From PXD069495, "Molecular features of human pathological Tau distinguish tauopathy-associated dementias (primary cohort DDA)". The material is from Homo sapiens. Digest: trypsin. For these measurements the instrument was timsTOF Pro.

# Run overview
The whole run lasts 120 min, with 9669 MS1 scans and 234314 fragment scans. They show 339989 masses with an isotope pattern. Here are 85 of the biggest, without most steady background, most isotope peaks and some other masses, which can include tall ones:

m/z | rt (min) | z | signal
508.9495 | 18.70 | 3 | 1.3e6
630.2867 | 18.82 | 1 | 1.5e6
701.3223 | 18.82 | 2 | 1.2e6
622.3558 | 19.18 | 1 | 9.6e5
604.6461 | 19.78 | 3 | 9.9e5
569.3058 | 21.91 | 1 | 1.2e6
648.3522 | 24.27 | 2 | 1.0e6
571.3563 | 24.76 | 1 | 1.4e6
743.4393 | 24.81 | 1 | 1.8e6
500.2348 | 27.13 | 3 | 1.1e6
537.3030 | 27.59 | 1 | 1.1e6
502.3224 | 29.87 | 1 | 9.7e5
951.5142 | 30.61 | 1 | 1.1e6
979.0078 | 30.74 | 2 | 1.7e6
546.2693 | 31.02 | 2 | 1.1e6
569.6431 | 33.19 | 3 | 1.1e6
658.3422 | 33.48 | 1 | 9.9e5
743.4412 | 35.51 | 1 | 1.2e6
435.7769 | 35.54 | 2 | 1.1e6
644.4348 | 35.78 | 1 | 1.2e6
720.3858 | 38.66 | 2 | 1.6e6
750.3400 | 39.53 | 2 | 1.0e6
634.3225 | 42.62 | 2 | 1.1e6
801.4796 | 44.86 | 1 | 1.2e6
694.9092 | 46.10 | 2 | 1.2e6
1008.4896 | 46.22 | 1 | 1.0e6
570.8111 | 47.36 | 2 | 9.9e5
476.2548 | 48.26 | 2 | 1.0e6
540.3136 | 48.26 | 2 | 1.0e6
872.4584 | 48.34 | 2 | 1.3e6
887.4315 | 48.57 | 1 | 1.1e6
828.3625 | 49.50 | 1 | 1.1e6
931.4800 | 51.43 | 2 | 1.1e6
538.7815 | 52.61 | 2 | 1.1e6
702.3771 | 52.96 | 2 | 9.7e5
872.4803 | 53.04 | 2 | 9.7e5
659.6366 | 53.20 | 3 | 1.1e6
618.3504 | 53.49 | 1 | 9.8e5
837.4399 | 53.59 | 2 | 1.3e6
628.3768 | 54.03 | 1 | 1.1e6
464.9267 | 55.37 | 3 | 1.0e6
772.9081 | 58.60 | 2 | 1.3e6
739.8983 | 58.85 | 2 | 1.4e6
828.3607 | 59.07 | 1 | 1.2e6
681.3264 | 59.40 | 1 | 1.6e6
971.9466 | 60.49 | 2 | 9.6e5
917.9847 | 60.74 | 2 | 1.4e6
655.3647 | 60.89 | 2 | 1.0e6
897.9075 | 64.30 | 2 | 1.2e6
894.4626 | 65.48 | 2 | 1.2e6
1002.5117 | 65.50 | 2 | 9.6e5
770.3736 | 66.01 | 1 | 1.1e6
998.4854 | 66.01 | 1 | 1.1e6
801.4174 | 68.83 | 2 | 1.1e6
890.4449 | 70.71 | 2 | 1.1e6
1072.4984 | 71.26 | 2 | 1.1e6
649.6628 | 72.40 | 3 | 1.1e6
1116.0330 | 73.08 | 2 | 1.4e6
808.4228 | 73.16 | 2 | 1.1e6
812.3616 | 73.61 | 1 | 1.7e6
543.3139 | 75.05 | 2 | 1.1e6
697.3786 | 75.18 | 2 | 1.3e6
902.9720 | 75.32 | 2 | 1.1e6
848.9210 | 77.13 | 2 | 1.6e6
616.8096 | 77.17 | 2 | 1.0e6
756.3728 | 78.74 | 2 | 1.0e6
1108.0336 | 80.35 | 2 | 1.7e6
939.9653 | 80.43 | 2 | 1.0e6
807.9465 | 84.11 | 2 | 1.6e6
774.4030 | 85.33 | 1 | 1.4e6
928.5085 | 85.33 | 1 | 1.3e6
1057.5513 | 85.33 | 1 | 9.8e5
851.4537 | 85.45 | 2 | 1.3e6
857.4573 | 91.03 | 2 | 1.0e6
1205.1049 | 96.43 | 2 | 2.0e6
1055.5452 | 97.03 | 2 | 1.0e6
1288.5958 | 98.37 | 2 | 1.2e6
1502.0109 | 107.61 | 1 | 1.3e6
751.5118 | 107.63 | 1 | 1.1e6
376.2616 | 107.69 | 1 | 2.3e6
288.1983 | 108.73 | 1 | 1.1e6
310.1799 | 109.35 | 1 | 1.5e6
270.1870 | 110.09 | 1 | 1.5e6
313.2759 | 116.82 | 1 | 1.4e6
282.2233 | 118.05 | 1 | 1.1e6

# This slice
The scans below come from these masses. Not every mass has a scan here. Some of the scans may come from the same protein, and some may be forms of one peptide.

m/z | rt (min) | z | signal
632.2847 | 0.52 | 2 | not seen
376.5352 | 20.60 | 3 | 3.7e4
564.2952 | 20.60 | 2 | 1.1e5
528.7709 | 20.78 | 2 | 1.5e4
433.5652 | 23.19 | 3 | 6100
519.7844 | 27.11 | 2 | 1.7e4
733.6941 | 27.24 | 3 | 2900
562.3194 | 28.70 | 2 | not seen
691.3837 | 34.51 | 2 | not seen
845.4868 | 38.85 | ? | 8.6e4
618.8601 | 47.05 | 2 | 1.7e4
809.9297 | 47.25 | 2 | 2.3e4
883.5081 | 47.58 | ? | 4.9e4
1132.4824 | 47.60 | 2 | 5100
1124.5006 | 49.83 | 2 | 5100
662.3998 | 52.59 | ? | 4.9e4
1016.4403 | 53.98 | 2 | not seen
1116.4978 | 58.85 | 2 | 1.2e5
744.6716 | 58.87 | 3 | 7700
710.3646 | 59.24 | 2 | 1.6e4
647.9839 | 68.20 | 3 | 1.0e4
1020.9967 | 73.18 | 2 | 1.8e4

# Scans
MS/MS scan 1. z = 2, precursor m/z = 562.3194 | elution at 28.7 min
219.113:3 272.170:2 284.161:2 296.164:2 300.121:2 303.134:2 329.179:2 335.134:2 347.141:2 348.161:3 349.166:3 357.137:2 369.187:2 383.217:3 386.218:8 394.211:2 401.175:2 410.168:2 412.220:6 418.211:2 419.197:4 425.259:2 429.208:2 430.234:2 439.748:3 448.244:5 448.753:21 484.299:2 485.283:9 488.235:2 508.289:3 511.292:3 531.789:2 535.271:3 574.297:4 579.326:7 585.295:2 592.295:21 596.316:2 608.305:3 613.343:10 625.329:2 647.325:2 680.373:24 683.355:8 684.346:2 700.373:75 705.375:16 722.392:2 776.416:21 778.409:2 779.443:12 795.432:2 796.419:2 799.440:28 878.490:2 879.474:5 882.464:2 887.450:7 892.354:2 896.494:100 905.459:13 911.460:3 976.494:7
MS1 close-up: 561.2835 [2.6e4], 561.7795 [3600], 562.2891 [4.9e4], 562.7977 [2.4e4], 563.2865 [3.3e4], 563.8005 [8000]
Peak annotations: 272.170 = y2; 386.218 = y3; 485.283 = y4; 613.343 = y5; 700.373 = y6; 799.440 = y7; 896.494 = y8; 448.753 = y8^2; 511.292 = b5; 369.187 = y3-17; 596.316 = y5-17; 683.355 = y6-17; 878.490 = y8-18; 879.474 = y8-17; 439.748 = y8-18^2; 284.161 = internal-PVS; 412.220 = internal-PVSQ; 429.208 = internal-SQVN; 625.329 = internal-PVSQVN
Possible peptides:
* NIPVSQVNPR (99%)

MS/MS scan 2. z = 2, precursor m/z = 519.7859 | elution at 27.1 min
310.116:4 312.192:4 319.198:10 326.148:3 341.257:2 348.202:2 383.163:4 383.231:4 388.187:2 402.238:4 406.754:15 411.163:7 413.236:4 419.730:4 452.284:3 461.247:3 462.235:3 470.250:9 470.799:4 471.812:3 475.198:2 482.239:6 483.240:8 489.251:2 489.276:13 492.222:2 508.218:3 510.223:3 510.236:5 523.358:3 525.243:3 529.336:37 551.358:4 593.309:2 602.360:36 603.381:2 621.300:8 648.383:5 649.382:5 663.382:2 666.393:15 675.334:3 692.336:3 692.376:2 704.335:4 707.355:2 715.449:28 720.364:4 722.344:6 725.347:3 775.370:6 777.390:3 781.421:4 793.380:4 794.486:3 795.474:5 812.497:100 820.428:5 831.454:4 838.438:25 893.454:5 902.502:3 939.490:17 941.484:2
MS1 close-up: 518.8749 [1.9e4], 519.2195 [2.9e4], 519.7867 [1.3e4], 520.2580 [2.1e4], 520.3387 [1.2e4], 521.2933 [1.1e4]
Peak annotations: 319.198 = y3; 529.336 = y5; 666.393 = y6; 781.421 = y7; 838.438 = y8; 419.730 = y8^2; 939.490 = y9; 470.250 = y9^2; 510.236 = b5; 720.364 = b7; 648.383 = y6-18; 820.428 = y8-18; 461.247 = y9-18^2; 492.222 = b5-18; 482.239 = a5; 692.376 = a7; 310.116 = internal-GDH; 312.192 = internal-PIT; 348.202 = internal-HPI; 383.231 = internal-PITA; 411.163 = internal-TGDH
Possible peptides:
* VTGDHPITAK (99%)

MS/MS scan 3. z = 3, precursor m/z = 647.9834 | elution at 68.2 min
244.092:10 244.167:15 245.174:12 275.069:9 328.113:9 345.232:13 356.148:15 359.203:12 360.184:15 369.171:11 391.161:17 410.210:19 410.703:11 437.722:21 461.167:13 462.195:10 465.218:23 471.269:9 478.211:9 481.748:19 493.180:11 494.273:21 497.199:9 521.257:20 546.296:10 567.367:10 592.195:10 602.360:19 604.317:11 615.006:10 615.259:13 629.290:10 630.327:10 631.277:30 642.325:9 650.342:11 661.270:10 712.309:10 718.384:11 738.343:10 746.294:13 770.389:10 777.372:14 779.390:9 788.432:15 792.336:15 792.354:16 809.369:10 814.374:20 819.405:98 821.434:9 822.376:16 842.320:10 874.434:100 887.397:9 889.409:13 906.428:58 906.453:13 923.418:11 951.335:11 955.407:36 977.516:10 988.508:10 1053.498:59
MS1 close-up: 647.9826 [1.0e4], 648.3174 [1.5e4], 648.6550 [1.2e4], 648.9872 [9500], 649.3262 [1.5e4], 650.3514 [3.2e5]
Peak annotations: 244.167 = y2; 777.372 = y6; 874.434 = y7; 437.722 = y7^2; 629.290 = b5; 792.354 = b6; 955.407 = b7; 478.211 = b7^2; 630.327 = y5-18; 889.409 = b14-18^2; 356.148 = internal-PEE; 631.277 = internal-PEEQF
Possible peptides:
* LGFC(pam)HYYLPEEQFPK (99%)

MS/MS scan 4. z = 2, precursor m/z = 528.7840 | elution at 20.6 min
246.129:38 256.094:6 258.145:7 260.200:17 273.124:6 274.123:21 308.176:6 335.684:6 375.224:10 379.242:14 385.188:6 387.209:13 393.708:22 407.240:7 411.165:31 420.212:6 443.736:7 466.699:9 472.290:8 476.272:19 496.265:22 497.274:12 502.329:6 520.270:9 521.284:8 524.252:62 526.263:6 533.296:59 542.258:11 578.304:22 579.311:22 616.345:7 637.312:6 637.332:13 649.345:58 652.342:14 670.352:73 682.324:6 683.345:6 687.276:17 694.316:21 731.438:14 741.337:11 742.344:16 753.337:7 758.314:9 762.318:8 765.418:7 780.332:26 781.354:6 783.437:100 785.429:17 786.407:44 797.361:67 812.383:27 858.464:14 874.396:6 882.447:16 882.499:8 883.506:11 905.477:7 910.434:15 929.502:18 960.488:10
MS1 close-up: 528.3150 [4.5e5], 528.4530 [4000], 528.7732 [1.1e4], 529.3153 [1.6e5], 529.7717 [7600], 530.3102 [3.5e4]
Peak annotations: 260.200 = y2; 375.224 = y3; 476.272 = y4; 533.296 = y5; 670.352 = y6; 335.684 = y6^2; 783.437 = y7; 882.499 = y8; 274.123 = b2; 387.209 = b3; 682.324 = b6; 797.361 = b7; 910.434 = b8; 258.145 = y5-18^2; 652.342 = y6-18; 765.418 = y7-18; 246.129 = a2; 882.447 = a8; 520.270 = precursor-17^2; 407.240 = internal-VIHG; 411.165 = internal-HGTD
Possible peptides:
* C(pam)VIHGTDLK (99%)

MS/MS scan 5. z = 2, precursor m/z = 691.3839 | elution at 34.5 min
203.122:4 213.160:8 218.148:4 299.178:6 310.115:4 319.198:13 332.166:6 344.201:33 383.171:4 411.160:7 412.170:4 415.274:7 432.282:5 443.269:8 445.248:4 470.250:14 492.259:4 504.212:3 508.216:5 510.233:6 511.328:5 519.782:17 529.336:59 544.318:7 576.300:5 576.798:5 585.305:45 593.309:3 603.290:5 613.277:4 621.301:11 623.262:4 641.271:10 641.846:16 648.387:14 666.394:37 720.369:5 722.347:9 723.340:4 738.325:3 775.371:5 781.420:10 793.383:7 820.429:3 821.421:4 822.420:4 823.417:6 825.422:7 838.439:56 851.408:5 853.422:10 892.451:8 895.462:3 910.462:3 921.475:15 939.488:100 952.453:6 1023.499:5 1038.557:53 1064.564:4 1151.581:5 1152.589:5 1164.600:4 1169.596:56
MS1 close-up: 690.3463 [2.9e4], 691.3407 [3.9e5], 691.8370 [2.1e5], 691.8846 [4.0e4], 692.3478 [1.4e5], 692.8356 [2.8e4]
Relative to scan 2, the neutral mass is about 343.20 Da heavier. Recurring here: scan 2's y3, y5, y6, y7, y8, y9 and y9^2. Shifted by that mass: scan 2's b5 to 853.422 (b8 here).
Peak annotations: 218.148 = y2; 319.198 = y3; 432.282 = y4; 529.336 = y5; 666.394 = y6; 781.420 = y7; 838.439 = y8; 939.488 = y9; 470.250 = y9^2; 1038.557 = y10; 519.782 = y10^2; 1169.596 = y11; 585.305 = y11^2; 641.846 = y12^2; 213.160 = b2; 344.201 = b3; 443.269 = b4; 544.318 = b5; 853.422 = b8; 1164.600 = b11; 511.328 = y5-18; 648.387 = y6-18; 820.429 = y8-18; 821.421 = y8-17; 921.475 = y9-18; 1151.581 = y11-18; 576.300 = y11-18^2; 576.798 = y11-17^2; 415.274 = a4; 310.115 = internal-GDH; 332.166 = internal-MVT; 411.160 = internal-TGDH; 445.248 = internal-IMVT; 1152.589 = y11-18 isotope
Possible peptides:
* VIMVTGDHPITAK (99%)

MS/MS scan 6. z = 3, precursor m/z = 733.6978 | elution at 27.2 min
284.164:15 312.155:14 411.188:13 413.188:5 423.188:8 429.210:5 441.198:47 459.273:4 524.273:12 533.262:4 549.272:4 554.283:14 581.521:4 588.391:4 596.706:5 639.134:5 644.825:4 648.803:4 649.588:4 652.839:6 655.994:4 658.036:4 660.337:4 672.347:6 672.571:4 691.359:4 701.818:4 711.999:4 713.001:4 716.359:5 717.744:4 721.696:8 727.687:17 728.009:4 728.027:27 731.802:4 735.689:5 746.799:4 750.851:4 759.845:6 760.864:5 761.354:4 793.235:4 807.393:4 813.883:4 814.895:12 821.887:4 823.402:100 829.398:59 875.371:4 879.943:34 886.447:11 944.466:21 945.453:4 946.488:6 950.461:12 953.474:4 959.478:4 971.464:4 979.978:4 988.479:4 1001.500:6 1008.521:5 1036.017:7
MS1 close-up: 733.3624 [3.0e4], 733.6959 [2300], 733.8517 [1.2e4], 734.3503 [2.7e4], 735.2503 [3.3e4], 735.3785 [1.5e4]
Peak annotations: -
Possible peptides: no confident match

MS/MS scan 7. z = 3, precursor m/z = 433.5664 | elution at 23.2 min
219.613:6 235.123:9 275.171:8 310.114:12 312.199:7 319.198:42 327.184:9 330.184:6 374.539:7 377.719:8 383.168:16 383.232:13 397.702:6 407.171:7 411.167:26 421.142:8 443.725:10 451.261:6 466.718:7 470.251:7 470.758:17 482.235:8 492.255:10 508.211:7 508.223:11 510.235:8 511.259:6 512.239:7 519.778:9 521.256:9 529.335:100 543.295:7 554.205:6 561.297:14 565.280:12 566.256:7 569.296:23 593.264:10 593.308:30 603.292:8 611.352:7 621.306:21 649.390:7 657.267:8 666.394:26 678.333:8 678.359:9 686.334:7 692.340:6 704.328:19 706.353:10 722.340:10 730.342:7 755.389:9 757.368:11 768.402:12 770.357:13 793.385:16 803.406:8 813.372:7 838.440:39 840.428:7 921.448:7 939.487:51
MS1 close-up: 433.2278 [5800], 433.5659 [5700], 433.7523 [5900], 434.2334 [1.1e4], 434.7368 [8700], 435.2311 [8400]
Relative to scan 5, this peptide measures about 83.08 Da lighter. Shared peaks include that scan's y3, y5, y6, y8, y9, y9^2 and y10^2. Shifted by that mass: that scan's b8 to 770.357 (b7 here).
Peak annotations: 319.198 = y3; 529.335 = y5; 666.394 = y6; 838.440 = y8; 939.487 = y9; 470.251 = y9^2; 519.778 = y10^2; 593.308 = y11^2; 770.357 = b7; 569.296 = b6-64; 706.353 = b7-64; 803.406 = b8-64; 310.114 = internal-GDH; 383.232 = internal-PITA
Possible peptides:
* IM(ox)VTGDHPITAK (99%)

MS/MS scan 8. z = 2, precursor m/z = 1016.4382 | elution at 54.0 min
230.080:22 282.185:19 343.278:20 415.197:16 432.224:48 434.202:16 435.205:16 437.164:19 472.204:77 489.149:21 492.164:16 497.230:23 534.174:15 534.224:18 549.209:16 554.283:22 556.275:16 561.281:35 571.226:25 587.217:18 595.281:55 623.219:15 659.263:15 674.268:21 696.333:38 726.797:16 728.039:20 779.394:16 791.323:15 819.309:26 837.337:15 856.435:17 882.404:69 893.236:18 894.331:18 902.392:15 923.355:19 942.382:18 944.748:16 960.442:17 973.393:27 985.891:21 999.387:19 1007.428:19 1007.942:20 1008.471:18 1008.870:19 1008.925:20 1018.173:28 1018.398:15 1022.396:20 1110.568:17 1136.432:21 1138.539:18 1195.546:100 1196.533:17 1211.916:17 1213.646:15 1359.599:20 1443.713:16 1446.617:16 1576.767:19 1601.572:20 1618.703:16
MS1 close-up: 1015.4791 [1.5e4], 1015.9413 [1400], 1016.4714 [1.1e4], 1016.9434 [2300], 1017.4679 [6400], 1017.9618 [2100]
Peak annotations: 432.224 = y3; 595.281 = y4; 696.333 = y5; 882.404 = y6; 1138.539 = y8; 1195.546 = y9; 230.080 = b2; 472.204 = b4; 674.268 = b6; 837.337 = b7; 894.331 = b8; 1022.396 = b9; 415.197 = y3-17; 819.309 = b7-18; 1007.428 = precursor-18^2; 1007.942 = precursor-17^2
Possible peptides:
* NDLEDSYGQQWTYEQR (99%)

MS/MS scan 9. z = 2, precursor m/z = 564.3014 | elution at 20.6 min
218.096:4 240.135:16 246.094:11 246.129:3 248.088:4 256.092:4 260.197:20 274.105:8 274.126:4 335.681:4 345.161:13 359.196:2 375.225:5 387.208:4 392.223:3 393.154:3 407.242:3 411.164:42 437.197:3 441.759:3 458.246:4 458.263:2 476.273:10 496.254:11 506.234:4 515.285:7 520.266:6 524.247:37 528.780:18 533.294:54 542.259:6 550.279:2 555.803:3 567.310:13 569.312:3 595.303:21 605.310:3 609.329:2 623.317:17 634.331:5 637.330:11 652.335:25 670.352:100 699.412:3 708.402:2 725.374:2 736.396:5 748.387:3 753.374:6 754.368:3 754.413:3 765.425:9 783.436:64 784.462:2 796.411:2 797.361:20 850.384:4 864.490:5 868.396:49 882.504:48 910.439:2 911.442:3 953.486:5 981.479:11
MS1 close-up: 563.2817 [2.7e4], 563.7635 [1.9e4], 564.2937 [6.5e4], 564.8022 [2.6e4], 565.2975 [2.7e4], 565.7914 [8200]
Relative to scan 4, this peptide measures about 71.03 Da heavier. The peaks in common include that scan's y2, y3, y4, y5, y6, y6^2, y7 and y8. Moved by the same mass: that scan's b2 to 345.161 (b3 here), b3 to 458.246 (b4 here), b6 to 753.374 (b7 here), b7 to 868.396 (b8 here), b8 to 981.479 (b9 here).
Peak annotations: 260.197 = y2; 375.225 = y3; 476.273 = y4; 533.294 = y5; 670.352 = y6; 335.681 = y6^2; 783.436 = y7; 392.223 = y7^2; 882.504 = y8; 441.759 = y8^2; 528.780 = y9^2; 246.094 = b2; 345.161 = b3; 458.246 = b4; 595.303 = b5; 753.374 = b7; 868.396 = b8; 981.479 = b9; 458.263 = y4-18; 515.285 = y5-18; 765.425 = y7-18; 864.490 = y8-18; 520.266 = y9-17^2; 850.384 = b8-18; 218.096 = a2; 567.310 = a5; 725.374 = a7; 953.486 = a9; 256.092 = internal-GTD-18; 274.105 = internal-GTD; 387.208 = internal-C(pam)VI; 407.242 = internal-VIHG; 411.164 = internal-HGTD
Possible peptides:
* AC(pam)VIHGTDLK (99%)

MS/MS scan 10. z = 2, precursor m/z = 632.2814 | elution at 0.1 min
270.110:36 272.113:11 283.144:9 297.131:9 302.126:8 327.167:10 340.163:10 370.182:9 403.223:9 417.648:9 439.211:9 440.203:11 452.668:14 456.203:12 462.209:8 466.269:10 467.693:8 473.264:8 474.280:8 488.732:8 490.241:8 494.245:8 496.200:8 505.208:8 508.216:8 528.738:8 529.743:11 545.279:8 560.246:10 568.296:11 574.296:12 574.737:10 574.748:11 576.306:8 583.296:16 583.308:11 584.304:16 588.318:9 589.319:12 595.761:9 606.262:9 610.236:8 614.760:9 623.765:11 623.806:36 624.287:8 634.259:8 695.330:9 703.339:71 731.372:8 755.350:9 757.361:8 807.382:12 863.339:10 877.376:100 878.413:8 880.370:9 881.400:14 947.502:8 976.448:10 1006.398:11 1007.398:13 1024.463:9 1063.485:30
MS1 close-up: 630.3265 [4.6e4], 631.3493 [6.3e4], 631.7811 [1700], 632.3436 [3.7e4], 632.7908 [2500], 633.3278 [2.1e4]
Peak annotations: 403.223 = y4; 588.318 = y6; 703.339 = y7; 877.376 = y8; 976.448 = y9; 488.732 = y9^2; 1063.485 = y10; 270.110 = b3-18; 623.765 = precursor-17^2
Possible peptides:
* AESVC(pam)DGQAGQK (99%)

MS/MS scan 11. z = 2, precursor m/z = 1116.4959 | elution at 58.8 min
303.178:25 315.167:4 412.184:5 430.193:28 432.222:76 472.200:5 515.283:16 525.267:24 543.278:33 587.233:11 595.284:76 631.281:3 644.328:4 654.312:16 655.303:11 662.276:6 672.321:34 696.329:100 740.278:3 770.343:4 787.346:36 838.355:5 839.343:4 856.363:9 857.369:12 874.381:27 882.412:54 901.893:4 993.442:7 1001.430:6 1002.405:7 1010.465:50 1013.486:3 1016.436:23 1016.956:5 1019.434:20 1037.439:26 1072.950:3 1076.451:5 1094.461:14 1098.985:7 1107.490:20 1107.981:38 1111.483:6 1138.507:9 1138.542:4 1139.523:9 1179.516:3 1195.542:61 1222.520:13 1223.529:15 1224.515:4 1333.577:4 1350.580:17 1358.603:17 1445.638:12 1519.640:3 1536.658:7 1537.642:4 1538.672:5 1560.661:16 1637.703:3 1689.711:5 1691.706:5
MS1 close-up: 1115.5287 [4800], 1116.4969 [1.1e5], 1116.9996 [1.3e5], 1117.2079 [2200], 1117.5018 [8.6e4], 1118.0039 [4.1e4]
Compared with scan 8, this peptide measures about 200.12 Da heavier. The peaks in common include scan 8's y3, y4, y5, y6, y8 and y9. Shifted by that mass: that scan's b2 to 430.193 (b4 here), b4 to 672.321 (b6 here), b6 to 874.381 (b8 here), b7 to 1037.439 (b9 here), b8 to 1094.461 (b10 here).
Peak annotations: 303.178 = y2; 432.222 = y3; 595.284 = y4; 696.329 = y5; 882.412 = y6; 1010.465 = y7; 1138.542 = y8; 1195.542 = y9; 1358.603 = y10; 1445.638 = y11; 1560.661 = y12; 1689.711 = y13; 901.893 = y14^2; 1016.436 = y16^2; 315.167 = b3; 430.193 = b4; 543.278 = b5; 672.321 = b6; 787.346 = b7; 874.381 = b8; 1037.439 = b9; 1094.461 = b10; 1222.520 = b11; 1350.580 = b12; 1536.658 = b13; 1637.703 = b14; 993.442 = y7-17; 412.184 = b4-18; 525.267 = b5-18; 654.312 = b6-18; 655.303 = b6-17; 856.363 = b8-18; 1019.434 = b9-18; 1076.451 = b10-18; 1519.640 = b13-17; 515.283 = a5; 644.328 = a6; 1107.490 = precursor-18^2; 1107.981 = precursor-17^2; 472.200 = internal-NDLE; 1223.529 = b11 isotope
Possible peptides:
* TVNDLEDSYGQQWTYEQR (99%)

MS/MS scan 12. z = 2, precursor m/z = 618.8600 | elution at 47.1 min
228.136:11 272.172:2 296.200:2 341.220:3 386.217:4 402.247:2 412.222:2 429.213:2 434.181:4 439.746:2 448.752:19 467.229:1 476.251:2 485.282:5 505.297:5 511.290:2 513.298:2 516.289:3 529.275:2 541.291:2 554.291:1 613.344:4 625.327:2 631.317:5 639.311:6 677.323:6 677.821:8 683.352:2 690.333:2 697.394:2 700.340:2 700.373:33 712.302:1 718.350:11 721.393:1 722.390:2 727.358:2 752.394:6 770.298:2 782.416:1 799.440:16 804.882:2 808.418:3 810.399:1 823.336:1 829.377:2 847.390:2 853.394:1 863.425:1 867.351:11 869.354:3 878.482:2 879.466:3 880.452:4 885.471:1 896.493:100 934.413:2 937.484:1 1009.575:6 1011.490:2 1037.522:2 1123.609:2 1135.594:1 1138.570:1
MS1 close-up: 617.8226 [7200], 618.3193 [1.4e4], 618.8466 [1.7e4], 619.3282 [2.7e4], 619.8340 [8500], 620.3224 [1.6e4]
Relative to scan 1, the neutral mass is about 113.08 Da heavier. Recurring here: scan 1's y2, y3, y4, y5, y6, y7, y8 and y8^2.
Peak annotations: 272.172 = y2; 386.217 = y3; 485.282 = y4; 613.344 = y5; 700.373 = y6; 799.440 = y7; 896.493 = y8; 448.752 = y8^2; 1009.575 = y9; 505.297 = y9^2; 1123.609 = y10; 228.136 = b2; 341.220 = b3; 683.352 = y6-17; 782.416 = y7-17; 878.482 = y8-18; 879.466 = y8-17; 439.746 = y8-18^2; 412.222 = internal-PVSQ; 511.290 = internal-PVSQV; 625.327 = internal-PVSQVN
Possible peptides:
* LNIPVSQVNPR (99%)

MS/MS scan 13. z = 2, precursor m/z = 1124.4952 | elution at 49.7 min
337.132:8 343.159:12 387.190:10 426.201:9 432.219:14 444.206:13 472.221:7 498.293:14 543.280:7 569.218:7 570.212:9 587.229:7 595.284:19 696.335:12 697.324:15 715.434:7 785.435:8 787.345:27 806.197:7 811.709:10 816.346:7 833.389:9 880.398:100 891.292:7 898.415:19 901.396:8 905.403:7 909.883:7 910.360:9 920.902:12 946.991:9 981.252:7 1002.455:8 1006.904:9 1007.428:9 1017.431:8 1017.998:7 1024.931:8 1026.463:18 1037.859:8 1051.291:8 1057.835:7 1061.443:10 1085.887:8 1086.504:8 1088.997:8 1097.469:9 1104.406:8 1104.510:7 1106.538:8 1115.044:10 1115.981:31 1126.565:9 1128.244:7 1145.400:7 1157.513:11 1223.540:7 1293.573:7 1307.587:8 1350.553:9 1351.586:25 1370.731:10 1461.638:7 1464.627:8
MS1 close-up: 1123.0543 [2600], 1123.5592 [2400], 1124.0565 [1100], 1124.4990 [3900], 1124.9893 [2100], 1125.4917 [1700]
Peak annotations: 432.219 = y3; 595.284 = y4; 696.335 = y5; 898.415 = y6; 1026.463 = y7; 1461.638 = y11; 543.280 = b5; 787.345 = b7; 880.398 = y6-18; 901.396 = y14-17^2; 1115.981 = precursor-17^2; 343.159 = internal-NDL
Possible peptides:
* TVNDLEDSYGQQW(ox)TYEQR (40%)

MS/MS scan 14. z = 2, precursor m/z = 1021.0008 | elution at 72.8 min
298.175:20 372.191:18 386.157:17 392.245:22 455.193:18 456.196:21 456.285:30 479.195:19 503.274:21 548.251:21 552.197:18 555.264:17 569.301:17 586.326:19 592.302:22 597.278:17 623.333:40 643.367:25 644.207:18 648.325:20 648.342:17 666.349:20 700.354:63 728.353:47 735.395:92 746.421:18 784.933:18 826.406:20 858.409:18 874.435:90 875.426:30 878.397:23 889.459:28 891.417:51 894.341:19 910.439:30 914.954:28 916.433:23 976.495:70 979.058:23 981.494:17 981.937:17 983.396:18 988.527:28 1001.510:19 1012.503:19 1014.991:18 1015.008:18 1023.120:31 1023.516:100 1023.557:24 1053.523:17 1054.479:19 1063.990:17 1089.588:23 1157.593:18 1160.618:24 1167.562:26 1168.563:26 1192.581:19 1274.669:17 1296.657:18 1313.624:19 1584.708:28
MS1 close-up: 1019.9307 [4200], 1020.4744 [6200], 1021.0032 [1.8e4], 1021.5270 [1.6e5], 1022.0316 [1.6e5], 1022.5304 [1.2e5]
Relative to scan 3, the neutral mass is about 99.06 Da heavier. Recurring here: that scan's y7. Moved by the same mass: that scan's b5 to 728.353 (b6 here), b6 to 891.417 (b7 here), b7 to 1054.479 (b8 here).
Peak annotations: 874.435 = y7; 728.353 = b6; 891.417 = b7; 1054.479 = b8; 1167.562 = b9; 700.354 = a6; 1168.563 = b9 isotope
Possible peptides:
* VLGFC(pam)HYYLPEEQFPK (90%)

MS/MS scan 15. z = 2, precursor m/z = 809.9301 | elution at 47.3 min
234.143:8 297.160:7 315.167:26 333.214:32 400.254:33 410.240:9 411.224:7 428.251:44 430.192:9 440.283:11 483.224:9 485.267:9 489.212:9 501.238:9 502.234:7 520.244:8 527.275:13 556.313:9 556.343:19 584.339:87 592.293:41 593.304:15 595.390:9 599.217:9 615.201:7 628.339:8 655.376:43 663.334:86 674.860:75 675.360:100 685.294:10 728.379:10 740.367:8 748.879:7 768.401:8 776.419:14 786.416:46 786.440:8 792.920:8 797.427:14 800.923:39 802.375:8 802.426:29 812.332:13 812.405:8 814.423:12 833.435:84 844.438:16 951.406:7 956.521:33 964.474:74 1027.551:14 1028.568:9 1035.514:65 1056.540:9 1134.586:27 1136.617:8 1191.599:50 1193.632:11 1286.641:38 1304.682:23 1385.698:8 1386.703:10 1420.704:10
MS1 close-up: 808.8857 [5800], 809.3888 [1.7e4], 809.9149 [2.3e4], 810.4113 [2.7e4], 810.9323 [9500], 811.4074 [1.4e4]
Peak annotations: 234.143 = y2; 333.214 = y3; 592.293 = y6; 663.334 = y7; 776.419 = y8; 833.435 = y9; 964.474 = y10; 1035.514 = y11; 1134.586 = y12; 1191.599 = y13; 1304.682 = y14; 315.167 = b3; 428.251 = b4; 485.267 = b5; 584.339 = b6; 655.376 = b7; 786.416 = b8; 956.521 = b10; 1027.551 = b11; 1286.641 = b14; 1385.698 = b15; 297.160 = b3-18; 410.240 = b4-18; 411.224 = b4-17; 768.401 = b8-18; 400.254 = a4; 556.343 = a6; 800.923 = precursor-18^2; 1386.703 = b15 isotope
Possible peptides:
* KADIGVAMGIAGSDVSK (99%)

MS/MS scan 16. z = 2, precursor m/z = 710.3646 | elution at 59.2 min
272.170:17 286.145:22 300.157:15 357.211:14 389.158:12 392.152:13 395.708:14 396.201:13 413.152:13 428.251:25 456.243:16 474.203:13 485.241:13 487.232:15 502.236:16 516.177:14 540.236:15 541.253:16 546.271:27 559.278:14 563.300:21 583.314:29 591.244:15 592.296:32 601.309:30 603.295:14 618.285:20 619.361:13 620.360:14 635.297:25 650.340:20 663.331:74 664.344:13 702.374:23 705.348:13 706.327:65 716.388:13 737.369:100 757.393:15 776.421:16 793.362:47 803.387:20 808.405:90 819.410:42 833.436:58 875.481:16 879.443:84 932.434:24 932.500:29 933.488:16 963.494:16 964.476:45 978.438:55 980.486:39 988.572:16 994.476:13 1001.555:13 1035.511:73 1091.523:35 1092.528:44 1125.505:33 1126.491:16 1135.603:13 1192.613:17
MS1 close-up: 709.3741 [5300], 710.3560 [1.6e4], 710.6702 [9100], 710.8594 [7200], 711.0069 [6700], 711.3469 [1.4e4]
Compared with scan 15, this peptide measures about 199.13 Da lighter. Recurring here: that scan's y6, y7, y8, y9, y10 and y11. Shifted by that mass: that scan's b7 to 456.243 (b5 here), b10 to 757.393 (b8 here).
Peak annotations: 592.296 = y6; 663.331 = y7; 776.421 = y8; 833.436 = y9; 964.476 = y10; 1035.511 = y11; 286.145 = b3; 456.243 = b5; 757.393 = b8; 559.278 = y12-17^2; 428.251 = a5
Possible peptides:
* DIGVAMGIAGSDVSK (99%)

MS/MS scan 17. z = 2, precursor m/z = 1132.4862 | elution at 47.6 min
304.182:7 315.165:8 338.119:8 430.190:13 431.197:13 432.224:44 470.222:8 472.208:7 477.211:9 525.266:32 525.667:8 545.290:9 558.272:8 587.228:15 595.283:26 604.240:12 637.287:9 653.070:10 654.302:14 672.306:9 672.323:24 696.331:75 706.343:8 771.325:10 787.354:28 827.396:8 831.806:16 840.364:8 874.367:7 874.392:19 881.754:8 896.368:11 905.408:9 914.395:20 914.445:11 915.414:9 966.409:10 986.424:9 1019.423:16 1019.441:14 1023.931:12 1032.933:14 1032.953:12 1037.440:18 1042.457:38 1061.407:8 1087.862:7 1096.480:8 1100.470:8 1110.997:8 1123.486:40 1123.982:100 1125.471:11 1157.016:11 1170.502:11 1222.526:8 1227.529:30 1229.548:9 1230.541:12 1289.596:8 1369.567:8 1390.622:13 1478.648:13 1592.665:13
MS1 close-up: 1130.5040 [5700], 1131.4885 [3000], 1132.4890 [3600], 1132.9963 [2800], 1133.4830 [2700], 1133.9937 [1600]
Relative to scan 11, this peptide measures about 31.98 Da heavier. Shared peaks include scan 11's b6, b7, b8, b9, b11, y3, y4 and y5. Moved by the same mass: that scan's y6 to 914.395, y7 to 1042.457, y8 to 1170.502, y9 to 1227.529, y12 to 1592.665.
Peak annotations: 432.224 = y3; 595.283 = y4; 696.331 = y5; 914.395 = y6; 1042.457 = y7; 1170.502 = y8; 1227.529 = y9; 1390.622 = y10; 1592.665 = y12; 315.165 = b3; 430.190 = b4; 672.323 = b6; 787.354 = b7; 874.367 = b8; 1037.440 = b9; 1222.526 = b11; 966.409 = y15-18^2; 1023.931 = y16-17^2; 525.266 = b5-18; 654.302 = b6-18; 1019.423 = b9-18; 1123.486 = precursor-18^2; 1123.982 = precursor-17^2; 477.211 = internal-YGQQ
Possible peptides:
* TVNDLEDSYGQQW(diox)TYEQR (90%)

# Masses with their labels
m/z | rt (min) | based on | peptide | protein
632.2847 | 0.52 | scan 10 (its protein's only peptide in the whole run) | AESVC(pam)DGQAGQK | BCAS1 (rests on one peptide)
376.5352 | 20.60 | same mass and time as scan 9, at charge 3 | AC(pam)VIHGTDLK | ATP1A3
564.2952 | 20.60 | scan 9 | AC(pam)VIHGTDLK | ATP1A3
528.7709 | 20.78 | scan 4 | C(pam)VIHGTDLK | ATP1A3
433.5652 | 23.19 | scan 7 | IM(ox)VTGDHPITAK | ATP1A3 (or a close relative)
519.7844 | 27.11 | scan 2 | VTGDHPITAK | ATP1A3 (or a close relative)
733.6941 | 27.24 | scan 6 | unassigned | -
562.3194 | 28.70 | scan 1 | NIPVSQVNPR | ATP1A3 (or a close relative)
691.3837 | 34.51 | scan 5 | VIMVTGDHPITAK | ATP1A3 (or a close relative)
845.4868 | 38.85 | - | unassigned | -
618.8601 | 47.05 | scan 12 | LNIPVSQVNPR | ATP1A3 (or a close relative)
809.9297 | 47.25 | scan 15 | KADIGVAMGIAGSDVSK | ATP1A3 (or a close relative)
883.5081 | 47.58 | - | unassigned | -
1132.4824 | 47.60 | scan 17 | TVNDLEDSYGQQW(diox)TYEQR | ATP1A3
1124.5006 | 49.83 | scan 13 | TVNDLEDSYGQQW(ox)TYEQR (only a guess) | ATP1A3, if the peptide is right
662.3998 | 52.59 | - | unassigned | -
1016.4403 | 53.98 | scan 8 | NDLEDSYGQQWTYEQR | ATP1A3 (or a close relative)
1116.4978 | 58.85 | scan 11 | TVNDLEDSYGQQWTYEQR | ATP1A3
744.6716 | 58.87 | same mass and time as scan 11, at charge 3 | TVNDLEDSYGQQWTYEQR | ATP1A3
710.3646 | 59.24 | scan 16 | DIGVAMGIAGSDVSK | ATP1A3 (or a close relative)
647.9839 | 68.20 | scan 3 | LGFC(pam)HYYLPEEQFPK | ATP1A3
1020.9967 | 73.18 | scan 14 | VLGFC(pam)HYYLPEEQFPK | ATP1A3

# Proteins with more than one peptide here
- Scans 1, 2, 3, 4, 5, 7, 8, 9, 11, 12, 14, 15, 16 and 17: 13 peptides of Sodium/potassium-transporting ATPase subunit alpha-3 (ATP1A3, P13637). These scans cover residues 542-557, 603-615, 638-648, 652-661, 717-733 and 884-901 of its 1013 residues. 8 of the peptides could also come from a close relative. Scan 13 may belong here too.